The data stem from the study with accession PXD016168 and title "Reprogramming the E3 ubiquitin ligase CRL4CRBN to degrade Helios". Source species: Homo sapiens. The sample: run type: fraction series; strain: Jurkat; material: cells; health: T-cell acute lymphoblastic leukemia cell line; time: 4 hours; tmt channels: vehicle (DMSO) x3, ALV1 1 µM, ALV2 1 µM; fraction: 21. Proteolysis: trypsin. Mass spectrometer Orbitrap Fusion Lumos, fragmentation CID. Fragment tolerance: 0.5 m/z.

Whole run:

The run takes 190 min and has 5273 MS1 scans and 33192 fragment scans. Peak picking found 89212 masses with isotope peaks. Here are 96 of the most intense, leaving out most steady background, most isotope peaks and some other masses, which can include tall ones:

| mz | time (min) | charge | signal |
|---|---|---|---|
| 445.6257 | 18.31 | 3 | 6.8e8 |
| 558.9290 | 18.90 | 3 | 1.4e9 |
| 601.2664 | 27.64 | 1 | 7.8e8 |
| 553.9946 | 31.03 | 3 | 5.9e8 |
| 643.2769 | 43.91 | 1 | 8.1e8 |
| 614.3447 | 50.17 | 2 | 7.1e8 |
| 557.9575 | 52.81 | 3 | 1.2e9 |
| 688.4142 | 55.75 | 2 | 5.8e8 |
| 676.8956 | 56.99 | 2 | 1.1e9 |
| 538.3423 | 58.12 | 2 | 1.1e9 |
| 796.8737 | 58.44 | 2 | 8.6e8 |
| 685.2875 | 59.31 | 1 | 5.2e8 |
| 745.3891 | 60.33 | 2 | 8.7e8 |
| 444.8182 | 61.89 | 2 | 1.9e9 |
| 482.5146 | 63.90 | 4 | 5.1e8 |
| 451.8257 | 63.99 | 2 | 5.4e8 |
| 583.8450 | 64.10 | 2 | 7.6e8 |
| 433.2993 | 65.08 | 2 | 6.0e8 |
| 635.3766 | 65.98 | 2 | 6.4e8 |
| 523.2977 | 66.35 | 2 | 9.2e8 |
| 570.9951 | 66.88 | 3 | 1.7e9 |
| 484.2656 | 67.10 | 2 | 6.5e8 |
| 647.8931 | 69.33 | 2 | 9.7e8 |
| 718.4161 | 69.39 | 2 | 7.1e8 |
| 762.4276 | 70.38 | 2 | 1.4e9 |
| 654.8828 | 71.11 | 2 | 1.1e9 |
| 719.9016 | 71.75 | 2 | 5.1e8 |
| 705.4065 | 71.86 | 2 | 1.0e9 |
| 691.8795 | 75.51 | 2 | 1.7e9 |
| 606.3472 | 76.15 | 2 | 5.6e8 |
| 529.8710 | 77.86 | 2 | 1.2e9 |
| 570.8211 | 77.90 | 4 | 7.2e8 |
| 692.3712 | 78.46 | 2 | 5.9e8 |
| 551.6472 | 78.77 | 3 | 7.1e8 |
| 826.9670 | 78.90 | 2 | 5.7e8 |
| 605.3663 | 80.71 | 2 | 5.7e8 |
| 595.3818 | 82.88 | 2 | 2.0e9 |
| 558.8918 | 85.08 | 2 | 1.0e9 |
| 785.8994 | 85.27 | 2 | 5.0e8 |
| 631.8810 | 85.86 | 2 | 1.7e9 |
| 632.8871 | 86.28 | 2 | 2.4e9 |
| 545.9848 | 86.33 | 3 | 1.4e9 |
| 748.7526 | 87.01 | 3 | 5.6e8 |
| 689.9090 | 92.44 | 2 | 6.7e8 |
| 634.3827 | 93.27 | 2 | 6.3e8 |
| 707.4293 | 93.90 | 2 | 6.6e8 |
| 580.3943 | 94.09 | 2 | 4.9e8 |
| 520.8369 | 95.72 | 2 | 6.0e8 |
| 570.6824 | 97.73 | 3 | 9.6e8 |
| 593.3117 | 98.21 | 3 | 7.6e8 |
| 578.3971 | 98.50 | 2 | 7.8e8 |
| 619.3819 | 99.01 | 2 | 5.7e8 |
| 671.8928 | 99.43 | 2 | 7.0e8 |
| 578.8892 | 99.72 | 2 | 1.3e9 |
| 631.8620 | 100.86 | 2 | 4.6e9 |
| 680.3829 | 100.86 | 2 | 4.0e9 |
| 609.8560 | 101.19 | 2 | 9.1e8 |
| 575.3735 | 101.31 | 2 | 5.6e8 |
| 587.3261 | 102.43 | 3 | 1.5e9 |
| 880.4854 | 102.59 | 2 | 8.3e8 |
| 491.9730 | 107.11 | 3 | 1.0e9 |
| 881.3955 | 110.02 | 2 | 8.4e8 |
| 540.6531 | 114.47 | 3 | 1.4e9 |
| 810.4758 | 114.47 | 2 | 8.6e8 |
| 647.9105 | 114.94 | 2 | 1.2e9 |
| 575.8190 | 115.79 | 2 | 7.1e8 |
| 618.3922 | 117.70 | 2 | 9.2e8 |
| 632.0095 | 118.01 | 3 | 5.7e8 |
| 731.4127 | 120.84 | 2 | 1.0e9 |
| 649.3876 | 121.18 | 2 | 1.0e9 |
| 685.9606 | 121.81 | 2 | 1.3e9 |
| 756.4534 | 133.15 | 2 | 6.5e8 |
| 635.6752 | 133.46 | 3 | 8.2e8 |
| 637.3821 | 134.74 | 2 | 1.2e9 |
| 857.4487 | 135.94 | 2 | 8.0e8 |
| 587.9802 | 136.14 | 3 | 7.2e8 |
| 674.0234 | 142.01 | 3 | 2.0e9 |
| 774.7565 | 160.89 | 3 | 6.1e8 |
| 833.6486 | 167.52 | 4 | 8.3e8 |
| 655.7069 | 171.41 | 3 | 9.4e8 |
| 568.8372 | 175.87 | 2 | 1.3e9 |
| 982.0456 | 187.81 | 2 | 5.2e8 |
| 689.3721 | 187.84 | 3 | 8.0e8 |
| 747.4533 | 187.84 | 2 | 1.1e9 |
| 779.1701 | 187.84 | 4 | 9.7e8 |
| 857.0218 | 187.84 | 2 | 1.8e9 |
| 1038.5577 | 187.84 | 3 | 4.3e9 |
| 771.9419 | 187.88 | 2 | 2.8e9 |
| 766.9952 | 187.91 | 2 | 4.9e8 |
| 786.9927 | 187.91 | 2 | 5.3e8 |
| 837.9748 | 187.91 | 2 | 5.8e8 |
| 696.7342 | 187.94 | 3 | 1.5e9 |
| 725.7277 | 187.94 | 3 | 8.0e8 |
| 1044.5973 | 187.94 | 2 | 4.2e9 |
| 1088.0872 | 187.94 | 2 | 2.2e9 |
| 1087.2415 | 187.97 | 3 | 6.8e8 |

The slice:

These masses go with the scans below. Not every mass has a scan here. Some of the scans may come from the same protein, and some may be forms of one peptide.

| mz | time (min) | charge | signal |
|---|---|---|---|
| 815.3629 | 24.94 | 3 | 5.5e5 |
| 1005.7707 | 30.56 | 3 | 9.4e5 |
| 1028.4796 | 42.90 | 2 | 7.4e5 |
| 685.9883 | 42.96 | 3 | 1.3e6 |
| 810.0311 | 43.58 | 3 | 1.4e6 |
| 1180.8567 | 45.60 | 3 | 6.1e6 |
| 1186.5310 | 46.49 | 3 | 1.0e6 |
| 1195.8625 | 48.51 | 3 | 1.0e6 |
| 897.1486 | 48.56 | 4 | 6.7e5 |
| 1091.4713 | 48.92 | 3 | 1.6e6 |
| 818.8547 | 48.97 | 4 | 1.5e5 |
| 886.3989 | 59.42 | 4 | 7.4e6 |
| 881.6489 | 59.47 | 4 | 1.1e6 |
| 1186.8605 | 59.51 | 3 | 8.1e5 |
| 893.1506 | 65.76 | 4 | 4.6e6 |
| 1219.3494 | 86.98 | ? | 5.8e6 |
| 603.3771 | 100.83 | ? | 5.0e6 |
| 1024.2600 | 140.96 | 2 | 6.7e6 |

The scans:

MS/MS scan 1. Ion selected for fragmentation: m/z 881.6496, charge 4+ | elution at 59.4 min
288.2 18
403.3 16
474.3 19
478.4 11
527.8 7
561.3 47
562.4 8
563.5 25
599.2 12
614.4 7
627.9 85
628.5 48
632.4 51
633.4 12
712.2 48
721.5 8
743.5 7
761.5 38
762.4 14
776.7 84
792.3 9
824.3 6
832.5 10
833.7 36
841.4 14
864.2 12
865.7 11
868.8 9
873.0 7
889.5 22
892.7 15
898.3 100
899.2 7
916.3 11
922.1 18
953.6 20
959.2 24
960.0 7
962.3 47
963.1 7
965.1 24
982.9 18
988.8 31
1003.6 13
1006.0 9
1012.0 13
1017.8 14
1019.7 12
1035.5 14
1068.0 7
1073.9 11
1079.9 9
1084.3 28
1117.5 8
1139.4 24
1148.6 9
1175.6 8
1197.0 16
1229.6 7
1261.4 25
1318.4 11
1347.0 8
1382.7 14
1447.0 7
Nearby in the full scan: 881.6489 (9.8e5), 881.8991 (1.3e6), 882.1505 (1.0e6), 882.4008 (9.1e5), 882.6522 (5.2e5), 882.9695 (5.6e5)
Top hit: (+229.16)-TAMSTPHVAEPAENEQDEQD(-18.01)ENGAEASADLR (weak, 50%); alternatively (+229.16)-TAMSTPHVAEPAENEQD(-18.01)EQDENGAEASADLR (very weak, 15%); alternatively (+229.16)-TAMSTPHVAEPAENEQDEQDE(-18.01)NGAEASADLR (very weak, 10%); alternatively (+229.16)-TAMSTPHVAEPAENEQDE(-18.01)QDENGAEASADLR (very weak, 10%)
Protein: Moesin (MSN, P26038)
Fragment annotation (best match):
y2	288.2
y3	403.3
y4	474.3
y5	561.3
y6	632.4
y7	761.5
y8	832.5
y9	889.5
y10	1003.6
y12	1229.6
y16++	865.7
b5	721.5
b7++	478.4
b8++	527.8
b9++	563.5
b10++	627.9
b12++	712.2
b13++	776.7
b14++	833.7
b15++	898.3
b16++	962.3
b17++	1019.7
b18++	1084.3
b20++	1197.0
b21++	1261.4
b22++	1318.4
b23++	1347.0
b25++	1447.0
y6-H2O	614.4
y7-H2O	743.5
y5 M+1	562.4
y6 M+1	633.4
y7 M+1	762.4

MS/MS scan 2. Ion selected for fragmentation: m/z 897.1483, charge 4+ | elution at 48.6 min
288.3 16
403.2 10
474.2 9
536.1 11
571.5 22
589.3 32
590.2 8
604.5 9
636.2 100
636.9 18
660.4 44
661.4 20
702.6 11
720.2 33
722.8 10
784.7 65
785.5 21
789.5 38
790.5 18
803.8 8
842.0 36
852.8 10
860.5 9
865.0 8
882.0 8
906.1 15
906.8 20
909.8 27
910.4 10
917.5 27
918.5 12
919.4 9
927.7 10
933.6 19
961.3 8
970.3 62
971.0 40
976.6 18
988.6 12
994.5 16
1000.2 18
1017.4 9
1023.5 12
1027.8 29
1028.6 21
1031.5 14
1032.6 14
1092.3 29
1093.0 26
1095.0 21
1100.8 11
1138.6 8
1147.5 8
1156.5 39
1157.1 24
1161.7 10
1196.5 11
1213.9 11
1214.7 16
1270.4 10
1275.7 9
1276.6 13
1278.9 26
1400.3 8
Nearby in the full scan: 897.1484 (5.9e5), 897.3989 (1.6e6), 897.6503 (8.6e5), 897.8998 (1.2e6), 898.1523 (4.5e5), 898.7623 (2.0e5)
Top hit: (+229.16)-TAM(+15.99)STPHVAEPAENEQDEQDENGAEAS(+27.99)ADLR (strong, 90%)
Protein: Moesin (MSN, P26038)
Fragment annotation:
y2	288.3
y3	403.2
y4	474.2
y5	589.3
y6	660.4
y7	789.5
y8	860.5
y9	917.5
y10	1031.5
y12	1275.7
y13++	702.6
b8++	536.1
b9++	571.5
b12++	720.2
b13++	784.7
b15++	906.1
b16++	970.3
b17++	1027.8
b18++	1092.3
b19++	1156.5
b16-H2O++	961.3
b10++ or b4	636.2
y5 M+1	590.2
y6 M+1	661.4
y7 M+1	790.5
y9 M+1	918.5

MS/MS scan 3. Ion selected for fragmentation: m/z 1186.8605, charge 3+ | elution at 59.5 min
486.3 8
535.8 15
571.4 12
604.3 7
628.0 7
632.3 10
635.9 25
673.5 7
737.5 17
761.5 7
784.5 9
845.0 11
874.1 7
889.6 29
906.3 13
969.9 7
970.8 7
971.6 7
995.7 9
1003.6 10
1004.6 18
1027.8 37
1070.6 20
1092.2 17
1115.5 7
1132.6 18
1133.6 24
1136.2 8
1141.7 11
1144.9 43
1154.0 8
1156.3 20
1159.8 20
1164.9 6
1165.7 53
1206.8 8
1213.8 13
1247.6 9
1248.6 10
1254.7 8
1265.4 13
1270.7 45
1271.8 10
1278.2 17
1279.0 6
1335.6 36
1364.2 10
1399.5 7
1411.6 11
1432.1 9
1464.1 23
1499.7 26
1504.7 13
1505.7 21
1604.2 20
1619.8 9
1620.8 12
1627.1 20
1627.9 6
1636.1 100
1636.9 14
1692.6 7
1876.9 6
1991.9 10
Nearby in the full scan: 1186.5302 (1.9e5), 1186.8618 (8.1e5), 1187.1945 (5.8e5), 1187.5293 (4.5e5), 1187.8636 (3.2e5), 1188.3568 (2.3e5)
Relative to scan 2, this peptide measures about 27.00 Da lighter. Shared peaks include scan 2's b8++, b9++, b13++, b15++, b17++, b18++ and b19++. Shifted by that mass: that scan's y10 to 1004.6, y12 to 1248.6.
Top hit: (+229.16)-TAM(+15.99)STPHVAEPAENEQDEQDEN(+0.98)GAEASADLR (moderate, 70%); alternatively (+229.16)-TAM(+15.99)STPHVAEPAEN(+0.98)EQDEQDENGAEASADLR (very weak, 25%)
Protein: Moesin (MSN, P26038)
Fragment annotation (best match):
y6	632.3
y7	761.5
y9	889.6
y10	1004.6
y11	1133.6
y12	1248.6
y14	1505.7
y15	1620.8
y18	1991.9
y21++	1144.9
y26++	1411.6
b5	737.5
b7	971.6
b7++	486.3
b8	1070.6
b8++	535.8
b9	1141.7
b9++	571.4
b10	1270.7
b10++	635.9
b13++	784.5
b15++	906.3
b17++	1027.8
b18++	1092.2
b19++	1156.3
b20++	1213.8
b21++	1278.2
b22++	1335.6
b23++	1364.2
b24++	1399.5
b25++	1464.1
b26++	1499.7
b29++	1636.1
y11-H2O	1115.5
y21-H2O++	1136.2
b10 M+1	1271.8

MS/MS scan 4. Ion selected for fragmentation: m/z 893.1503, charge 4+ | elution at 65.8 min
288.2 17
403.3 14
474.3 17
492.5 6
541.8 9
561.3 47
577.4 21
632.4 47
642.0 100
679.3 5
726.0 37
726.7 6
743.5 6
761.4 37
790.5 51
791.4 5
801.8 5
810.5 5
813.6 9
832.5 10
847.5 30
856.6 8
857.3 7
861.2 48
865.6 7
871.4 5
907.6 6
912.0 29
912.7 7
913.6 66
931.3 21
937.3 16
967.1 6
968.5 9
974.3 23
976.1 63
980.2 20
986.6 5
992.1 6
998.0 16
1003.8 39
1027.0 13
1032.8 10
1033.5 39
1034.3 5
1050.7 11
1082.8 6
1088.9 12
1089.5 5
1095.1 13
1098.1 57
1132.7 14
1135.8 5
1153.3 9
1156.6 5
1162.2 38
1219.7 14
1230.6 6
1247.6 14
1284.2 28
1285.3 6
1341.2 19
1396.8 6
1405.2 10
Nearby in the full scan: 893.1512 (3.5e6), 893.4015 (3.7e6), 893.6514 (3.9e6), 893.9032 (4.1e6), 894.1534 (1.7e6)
Top hit: (+229.16)-TAMS(+27.99)TPHVAEPAENEQDEQDENGAEASADLR (very weak, 35%); alternatively (+229.16)-TAMST(+27.99)PHVAEPAENEQDEQDENGAEASADLR (very weak, 25%); alternatively (+229.16)-T(+27.99)AMSTPHVAEPAENEQDEQDENGAEASADLR (very weak, 25%)
Protein: Moesin (MSN, P26038)
Fragment annotation (best match):
y2	288.2
y3	403.3
y4	474.3
y5	561.3
y6	632.4
y7	761.4
y8	832.5
y11	1132.7
y12	1247.6
y15++	810.5
b7++	492.5
b8	1082.8
b8++	541.8
b9++	577.4
b10++	642.0
b12++	726.0
b13++	790.5
b14++	847.5
b15++	912.0
b16++	976.1
b17++	1033.5
b18++	1098.1
b19++	1162.2
b20++	1219.7
b21++	1284.2
b22++	1341.2
b24++	1405.2
y7-H2O	743.5
y9-H2O	871.4
y10-NH3	986.6
y12-NH3	1230.6
y16-H2O++	865.6
b16-H2O++	967.1
b19-H2O++	1153.3

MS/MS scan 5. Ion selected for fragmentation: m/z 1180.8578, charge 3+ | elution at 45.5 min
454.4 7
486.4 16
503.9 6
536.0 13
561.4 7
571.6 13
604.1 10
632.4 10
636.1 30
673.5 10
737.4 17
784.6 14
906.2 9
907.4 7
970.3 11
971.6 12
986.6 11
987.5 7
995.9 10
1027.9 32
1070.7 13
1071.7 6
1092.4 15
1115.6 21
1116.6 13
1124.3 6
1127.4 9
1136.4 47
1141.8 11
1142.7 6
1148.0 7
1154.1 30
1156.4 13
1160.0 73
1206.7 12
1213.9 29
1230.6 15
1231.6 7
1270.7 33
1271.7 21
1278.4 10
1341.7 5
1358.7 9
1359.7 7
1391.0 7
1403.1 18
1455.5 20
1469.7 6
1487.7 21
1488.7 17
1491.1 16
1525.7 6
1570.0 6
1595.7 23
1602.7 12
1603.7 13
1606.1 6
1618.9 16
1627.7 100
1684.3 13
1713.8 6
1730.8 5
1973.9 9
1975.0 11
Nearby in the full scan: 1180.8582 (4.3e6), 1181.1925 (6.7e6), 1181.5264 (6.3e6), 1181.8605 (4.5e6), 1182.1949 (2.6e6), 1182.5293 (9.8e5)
Against scan 2, the neutral mass is about 45.01 Da lighter. The peaks in common include that scan's b8++, b9++, b13++, b15++, b16++, b17++, b18++ and b19++. Moved by the same mass: that scan's y10 to 986.6, y12 to 1230.6.
Top hit: (+229.16)-TAM(+15.99)STPHVAEPAENEQDEQDEN(-17.03)GAEASADLR (moderate, 70%)
Protein: Moesin (MSN, P26038), if the peptide is right
Fragment annotation:
y5	561.4
y6	632.4
y10	986.6
y11	1115.6
y12	1230.6
y13	1358.7
y14	1487.7
y15	1602.7
y16	1730.8
y18	1973.9
y21++	1136.4
y26++	1403.1
y30++	1606.1
b5	737.4
b7	971.6
b7++	486.4
b8	1070.7
b8++	536.0
b9	1141.8
b9++	571.6
b10	1270.7
b10++	636.1
b13++	784.6
b15++	906.2
b16++	970.3
b17++	1027.9
b18++	1092.4
b19++	1156.4
b20++	1213.9
b21++	1278.4
b24++	1391.0
b25++	1455.5
b26++	1491.1
y13-NH3	1341.7
y14-H2O	1469.7
y16-NH3	1713.8
b8 M+1	1071.7
y11 M+1	1116.6
b9 M+1	1142.7
y12 M+1	1231.6
b10 M+1	1271.7
y13 M+1	1359.7
y14 M+1	1488.7
y15 M+1	1603.7
y18 M+1	1975.0

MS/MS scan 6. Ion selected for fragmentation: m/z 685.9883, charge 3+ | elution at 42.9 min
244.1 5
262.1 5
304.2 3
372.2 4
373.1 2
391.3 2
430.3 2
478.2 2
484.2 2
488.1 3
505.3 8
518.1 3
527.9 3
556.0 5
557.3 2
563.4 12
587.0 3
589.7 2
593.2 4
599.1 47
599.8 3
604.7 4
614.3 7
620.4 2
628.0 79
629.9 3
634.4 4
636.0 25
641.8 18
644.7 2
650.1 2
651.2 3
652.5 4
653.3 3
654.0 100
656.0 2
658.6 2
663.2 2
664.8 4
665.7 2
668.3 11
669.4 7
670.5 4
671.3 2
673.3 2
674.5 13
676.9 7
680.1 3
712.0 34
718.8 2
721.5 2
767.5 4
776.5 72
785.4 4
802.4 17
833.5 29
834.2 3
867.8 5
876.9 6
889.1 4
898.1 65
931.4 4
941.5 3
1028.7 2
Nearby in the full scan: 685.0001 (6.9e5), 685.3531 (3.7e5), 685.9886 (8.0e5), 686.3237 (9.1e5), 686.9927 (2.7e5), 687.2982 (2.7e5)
Top hit: (+229.16)-TAMSTPHVAEPAENEQD (very strong, 99%)
Protein: Moesin (MSN, P26038)
Fragment annotation:
y2	262.1
y3	391.3
y4	505.3
y5	634.4
y7	802.4
y8	931.4
y12++	668.3
b4	620.4
b5	721.5
b8++	527.9
b9++	563.4
b10++	628.0
b12++	712.0
b13++	776.5
b14++	833.5
b15++	898.1

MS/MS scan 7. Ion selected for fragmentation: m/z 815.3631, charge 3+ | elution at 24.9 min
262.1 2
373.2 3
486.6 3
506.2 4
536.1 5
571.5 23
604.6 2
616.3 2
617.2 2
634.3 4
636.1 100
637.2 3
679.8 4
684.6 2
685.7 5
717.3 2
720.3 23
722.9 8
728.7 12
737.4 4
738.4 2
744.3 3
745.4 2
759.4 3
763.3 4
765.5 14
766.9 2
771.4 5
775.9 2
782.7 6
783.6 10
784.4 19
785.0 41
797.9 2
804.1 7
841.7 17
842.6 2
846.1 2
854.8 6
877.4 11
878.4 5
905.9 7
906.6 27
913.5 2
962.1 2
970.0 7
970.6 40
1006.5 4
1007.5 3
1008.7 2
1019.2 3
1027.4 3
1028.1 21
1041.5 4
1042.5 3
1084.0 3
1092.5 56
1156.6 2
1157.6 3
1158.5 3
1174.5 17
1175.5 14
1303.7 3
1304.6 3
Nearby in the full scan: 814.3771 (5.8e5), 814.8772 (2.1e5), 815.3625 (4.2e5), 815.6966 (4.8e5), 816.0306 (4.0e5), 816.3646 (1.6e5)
Compared with scan 6, this peptide measures about 388.12 Da heavier. Recurring here: scan 6's y2. Shifted by that mass, divided by the ion's charge: that scan's b12++ to 905.9 (b15++ here), b14++ to 1027.4 (b17++ here).
Top hit: (+229.16)-TAM(+15.99)STPHVAEPAENEQDEQD (very strong, 99%)
Protein: Moesin (MSN, P26038)
Fragment annotation:
y2	262.1
y4	506.2
y5	634.3
y6	763.3
y7	877.4
y8	1006.5
y10	1174.5
y11	1303.7
b5	737.4
b9++	571.5
b10++	636.1
b11++	684.6
b12++	720.3
b13++	784.4
b14++	841.7
b15++	905.9
b16++	970.0
b17++	1027.4
y3-H2O	373.2
b5 M+1	738.4
y7 M+1	878.4
y8 M+1	1007.5
y10 M+1	1175.5
y11 M+1	1304.6

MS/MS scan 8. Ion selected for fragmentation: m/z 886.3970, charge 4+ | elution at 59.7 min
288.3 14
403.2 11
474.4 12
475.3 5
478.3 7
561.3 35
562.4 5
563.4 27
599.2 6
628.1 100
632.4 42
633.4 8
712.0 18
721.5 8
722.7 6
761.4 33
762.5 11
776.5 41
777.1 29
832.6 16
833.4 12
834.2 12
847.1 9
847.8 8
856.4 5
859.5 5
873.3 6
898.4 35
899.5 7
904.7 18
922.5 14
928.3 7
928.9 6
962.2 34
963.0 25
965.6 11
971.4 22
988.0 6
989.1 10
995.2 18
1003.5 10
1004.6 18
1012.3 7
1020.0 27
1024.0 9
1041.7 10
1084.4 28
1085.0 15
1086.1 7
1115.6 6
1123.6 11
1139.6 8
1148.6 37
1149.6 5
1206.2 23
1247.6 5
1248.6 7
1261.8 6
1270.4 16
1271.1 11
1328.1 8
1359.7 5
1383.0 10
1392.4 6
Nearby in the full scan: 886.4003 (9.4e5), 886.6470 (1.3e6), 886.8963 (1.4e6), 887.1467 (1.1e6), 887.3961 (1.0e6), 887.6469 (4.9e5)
Against scan 6, this peptide measures about 1486.62 Da heavier. Shared peaks include scan 6's b5, b9++, b10++, b12++, b13++ and b15++.
Top hit: (+229.16)-TAMSTPHVAEPAEN(+0.98)EQDEQDENGAEASADLR (moderate, 65%); alternatively (+229.16)-TAMSTPHVAEPAENEQ(+0.98)DEQDENGAEASADLR (very weak, 25%)
Protein: Moesin (MSN, P26038)
Fragment annotation (best match):
y2	288.3
y3	403.2
y4	474.4
y5	561.3
y6	632.4
y7	761.4
y10	1003.5
y12	1247.6
b5	721.5
b7++	478.3
b9++	563.4
b10++	628.1
b12++	712.0
b13++	776.5
b14++	834.2
b15++	898.4
b16++	962.2
b17++	1020.0
b18++	1084.4
b19++	1148.6
b20++	1206.2
b21++	1270.4
y11-NH3	1115.6
b19-H2O++	1139.6
y5 M+1	562.4
y6 M+1	633.4
y7 M+1	762.5

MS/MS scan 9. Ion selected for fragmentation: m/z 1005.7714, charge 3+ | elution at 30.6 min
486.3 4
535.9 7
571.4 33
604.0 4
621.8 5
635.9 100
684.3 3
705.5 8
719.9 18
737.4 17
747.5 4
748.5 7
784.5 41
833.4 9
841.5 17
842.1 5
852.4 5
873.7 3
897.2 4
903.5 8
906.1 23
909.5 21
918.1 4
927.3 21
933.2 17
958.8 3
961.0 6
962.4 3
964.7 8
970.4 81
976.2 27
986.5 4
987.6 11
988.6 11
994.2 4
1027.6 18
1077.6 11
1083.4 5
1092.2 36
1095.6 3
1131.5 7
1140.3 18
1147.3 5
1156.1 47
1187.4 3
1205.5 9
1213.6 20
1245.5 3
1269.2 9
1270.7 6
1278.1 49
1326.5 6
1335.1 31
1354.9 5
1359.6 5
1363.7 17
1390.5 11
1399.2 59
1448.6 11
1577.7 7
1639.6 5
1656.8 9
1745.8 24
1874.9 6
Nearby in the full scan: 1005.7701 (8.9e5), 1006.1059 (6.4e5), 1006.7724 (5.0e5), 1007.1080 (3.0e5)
Relative to scan 7, the neutral mass is about 571.22 Da heavier. Recurring here: that scan's b9++, b10++, b12++, b13++, b14++, b15++, b16++ and b17++. Shifted by that mass: that scan's y2 to 833.4 (y8 here), y4 to 1077.6 (y10 here), y5 to 1205.5 (y11 here), y7 to 1448.6 (y13 here), y8 to 1577.7 (y14 here).
Top hit: (+229.16)-TAM(+15.99)STPHVAEPAENEQDEQDENGAEA (very strong, 99%)
Protein: Moesin (MSN, P26038)
Fragment annotation:
y7	705.5
y8	833.4
y9	962.4
y10	1077.6
y11	1205.5
y13	1448.6
y14	1577.7
y16	1745.8
y17	1874.9
y21++	1140.3
b5	737.4
b7++	486.3
b8++	535.9
b9++	571.4
b10	1270.7
b10++	635.9
b12++	719.9
b13++	784.5
b14++	841.5
b15++	906.1
b16++	970.4
b17++	1027.6
b19++	1156.1
b20++	1213.6
b21++	1278.1
b22++	1335.1
b23++	1363.7
b24++	1399.2
y11-H2O	1187.4
b16-H2O++	961.0
b21-H2O++	1269.2
b24-H2O++	1390.5

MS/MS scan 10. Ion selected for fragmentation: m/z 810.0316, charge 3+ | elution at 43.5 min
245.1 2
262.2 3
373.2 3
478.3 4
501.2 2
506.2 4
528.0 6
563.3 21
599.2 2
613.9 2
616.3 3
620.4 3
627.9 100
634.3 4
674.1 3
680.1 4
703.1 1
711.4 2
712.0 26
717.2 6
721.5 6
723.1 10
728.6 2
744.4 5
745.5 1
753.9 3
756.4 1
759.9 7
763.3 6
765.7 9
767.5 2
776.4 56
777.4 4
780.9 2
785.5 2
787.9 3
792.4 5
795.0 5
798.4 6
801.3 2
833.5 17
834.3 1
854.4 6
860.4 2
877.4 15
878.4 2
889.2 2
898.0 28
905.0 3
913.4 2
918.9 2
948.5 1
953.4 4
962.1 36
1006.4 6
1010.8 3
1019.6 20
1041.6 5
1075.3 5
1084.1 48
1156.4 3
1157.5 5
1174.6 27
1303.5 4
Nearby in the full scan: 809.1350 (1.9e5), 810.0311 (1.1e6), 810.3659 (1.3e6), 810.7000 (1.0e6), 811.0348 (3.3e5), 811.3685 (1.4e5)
Relative to scan 7, this peptide measures about 15.99 Da lighter. Recurring here: scan 7's y2, y4, y5, y6, y7, y8, y10 and y11. Moved by the same mass, divided by the ion's charge: scan 7's b5 to 721.5, b9++ to 563.3, b10++ to 627.9, b12++ to 712.0, b13++ to 776.4.
Top hit: (+229.16)-TAMSTPHVAEPAENEQDEQD (very strong, 99%)
Protein: Moesin (MSN, P26038)
Fragment annotation:
y2	262.2
y4	506.2
y5	634.3
y6	763.3
y7	877.4
y8	1006.4
y10	1174.6
y11	1303.5
y15++	854.4
y16++	905.0
b4	620.4
b5	721.5
b7++	478.3
b8++	528.0
b9++	563.3
b10++	627.9
b12++	712.0
b13++	776.4
b14++	833.5
b15++	898.0
b16++	962.1
b17++	1019.6
b18++	1084.1
y3-H2O	373.2
y5-H2O	616.3
y7-NH3	860.4
y10-NH3	1157.5
y7 M+1	878.4

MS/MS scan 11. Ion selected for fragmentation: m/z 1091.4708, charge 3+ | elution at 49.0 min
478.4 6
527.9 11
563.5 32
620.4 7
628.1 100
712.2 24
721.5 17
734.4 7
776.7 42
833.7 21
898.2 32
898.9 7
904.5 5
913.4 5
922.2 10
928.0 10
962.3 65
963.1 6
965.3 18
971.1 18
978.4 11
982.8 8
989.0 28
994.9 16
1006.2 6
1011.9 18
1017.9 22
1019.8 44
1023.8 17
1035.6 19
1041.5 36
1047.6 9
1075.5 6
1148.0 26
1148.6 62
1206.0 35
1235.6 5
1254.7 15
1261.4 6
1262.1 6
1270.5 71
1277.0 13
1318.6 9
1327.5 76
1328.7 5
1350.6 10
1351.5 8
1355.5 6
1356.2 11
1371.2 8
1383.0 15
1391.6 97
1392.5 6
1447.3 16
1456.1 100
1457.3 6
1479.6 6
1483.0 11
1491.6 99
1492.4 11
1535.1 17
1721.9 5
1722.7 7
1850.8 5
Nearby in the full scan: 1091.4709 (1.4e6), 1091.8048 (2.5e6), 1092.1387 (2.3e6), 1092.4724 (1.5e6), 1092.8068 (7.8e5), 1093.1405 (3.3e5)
Relative to scan 10, the neutral mass is about 844.32 Da heavier. Recurring here: that scan's b8++, b10++, b12++, b13++, b14++, b15++, b16++ and b17++. Moved by the same mass, divided by the ion's charge: scan 10's y4 to 1350.6 (y13 here), y7 to 1721.9 (y16 here), y8 to 1850.8 (y17 here), y15++ to 1277.0 (y24++ here).
Top hit: (+229.16)-TAMSTPHVAEPAENEQDEQDENGAEASAD (very strong, 99%)
Protein: Moesin (MSN, P26038)
Fragment annotation:
y8	734.4
y10	978.4
y12	1235.6
y13	1350.6
y16	1721.9
y17	1850.8
y24++	1277.0
b5	721.5
b7++	478.4
b8++	527.9
b10	1254.7
b10++	628.1
b12++	712.2
b13++	776.7
b14++	833.7
b15++	898.2
b16++	962.3
b17++	1019.8
b19++	1148.0
b20++	1206.0
b21++	1270.5
b23++	1355.5
b24++	1391.6
b25++	1456.1
b26++	1491.6
b27++	1535.1
b9++ or y6	563.5
y25++ or b22++	1327.5
y13 M+1	1351.5

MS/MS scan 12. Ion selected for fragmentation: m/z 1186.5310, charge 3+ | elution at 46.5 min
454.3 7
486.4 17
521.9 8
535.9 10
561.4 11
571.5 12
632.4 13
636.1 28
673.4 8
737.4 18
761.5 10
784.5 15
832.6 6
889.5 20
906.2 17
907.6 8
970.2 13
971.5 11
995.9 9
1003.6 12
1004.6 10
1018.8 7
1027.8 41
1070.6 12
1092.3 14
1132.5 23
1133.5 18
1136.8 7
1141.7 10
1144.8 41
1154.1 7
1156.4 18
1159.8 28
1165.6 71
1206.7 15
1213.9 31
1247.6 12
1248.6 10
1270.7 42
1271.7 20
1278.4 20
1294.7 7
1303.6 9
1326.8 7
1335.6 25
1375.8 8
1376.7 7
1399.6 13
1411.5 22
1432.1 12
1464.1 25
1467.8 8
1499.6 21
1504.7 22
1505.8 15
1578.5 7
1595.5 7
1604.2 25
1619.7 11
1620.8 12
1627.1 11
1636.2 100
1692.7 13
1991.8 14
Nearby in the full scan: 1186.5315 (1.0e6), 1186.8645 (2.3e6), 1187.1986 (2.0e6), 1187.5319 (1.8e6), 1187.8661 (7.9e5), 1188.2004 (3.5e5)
Against scan 2, the neutral mass is about 27.99 Da lighter. The peaks in common include scan 2's b8++, b9++, b13++, b15++, b16++, b17++, b18++ and b19++. Shifted by that mass: that scan's y5 to 561.4, y6 to 632.4, y7 to 761.5, y8 to 832.6, y9 to 889.5.
Top hit: (+229.16)-TAM(+15.99)STPHVAEPAENEQDEQDENGAEASADLR (very strong, 99%)
Protein: Moesin (MSN, P26038)
Fragment annotation:
y5	561.4
y6	632.4
y7	761.5
y8	832.6
y9	889.5
y10	1003.6
y11	1132.5
y12	1247.6
y13	1375.8
y14	1504.7
y15	1619.7
y18++	995.9
y21++	1144.8
y26++	1411.5
b5	737.4
b7	971.5
b7++	486.4
b8	1070.6
b8++	535.9
b9	1141.7
b9++	571.5
b10	1270.7
b10++	636.1
b13++	784.5
b15++	906.2
b16++	970.2
b17++	1027.8
b18++	1092.3
b19++	1156.4
b20++	1213.9
b21++	1278.4
b24++	1399.6
b25++	1464.1
b26++	1499.6
b30++	1692.7
b17-H2O++	1018.8
y11 M+1	1133.5
y12 M+1	1248.6
b10 M+1	1271.7
y13 M+1	1376.7
y14 M+1	1505.8
y15 M+1	1620.8

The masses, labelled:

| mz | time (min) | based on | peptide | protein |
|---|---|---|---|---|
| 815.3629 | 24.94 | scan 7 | (+229.16)-TAM(+15.99)STPHVAEPAENEQDEQD | MSN |
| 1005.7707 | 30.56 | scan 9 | (+229.16)-TAM(+15.99)STPHVAEPAENEQDEQDENGAEA | MSN |
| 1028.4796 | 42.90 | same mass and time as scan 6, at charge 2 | (+229.16)-TAMSTPHVAEPAENEQD | MSN |
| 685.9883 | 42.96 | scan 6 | (+229.16)-TAMSTPHVAEPAENEQD | MSN |
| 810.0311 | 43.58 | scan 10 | (+229.16)-TAMSTPHVAEPAENEQDEQD | MSN |
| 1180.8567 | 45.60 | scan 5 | (+229.16)-TAM(+15.99)STPHVAEPAENEQDEQDEN(-17.03)GAEASADLR (uncertain) | MSN, if the peptide is right |
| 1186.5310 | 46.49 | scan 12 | (+229.16)-TAM(+15.99)STPHVAEPAENEQDEQDENGAEASADLR | MSN |
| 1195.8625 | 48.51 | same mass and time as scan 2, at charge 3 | (+229.16)-TAM(+15.99)STPHVAEPAENEQDEQDENGAEAS(+27.99)ADLR | MSN |
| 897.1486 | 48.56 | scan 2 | (+229.16)-TAM(+15.99)STPHVAEPAENEQDEQDENGAEAS(+27.99)ADLR | MSN |
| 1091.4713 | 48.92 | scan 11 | (+229.16)-TAMSTPHVAEPAENEQDEQDENGAEASAD | MSN |
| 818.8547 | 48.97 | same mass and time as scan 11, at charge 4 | (+229.16)-TAMSTPHVAEPAENEQDEQDENGAEASAD | MSN |
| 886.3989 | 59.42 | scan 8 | (+229.16)-TAMSTPHVAEPAEN(+0.98)EQDEQDENGAEASADLR (site uncertain) | MSN |
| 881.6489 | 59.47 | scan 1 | (+229.16)-TAMSTPHVAEPAENEQDEQD(-18.01)ENGAEASADLR (site uncertain) | MSN |
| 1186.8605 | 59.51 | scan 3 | (+229.16)-TAM(+15.99)STPHVAEPAENEQDEQDEN(+0.98)GAEASADLR (site uncertain) | MSN |
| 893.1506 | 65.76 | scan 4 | (+229.16)-TAMS(+27.99)TPHVAEPAENEQDEQDENGAEASADLR (site uncertain) | MSN |
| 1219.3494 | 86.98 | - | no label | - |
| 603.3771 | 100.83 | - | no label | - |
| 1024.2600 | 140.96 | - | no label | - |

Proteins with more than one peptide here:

- Scans 1, 2, 3, 4, 6, 7, 8, 9, 10, 11 and 12: 5 peptides of Moesin (MSN, P26038). These scans cover residues 465-495 of its 577 residues. Scan 5 may belong here too.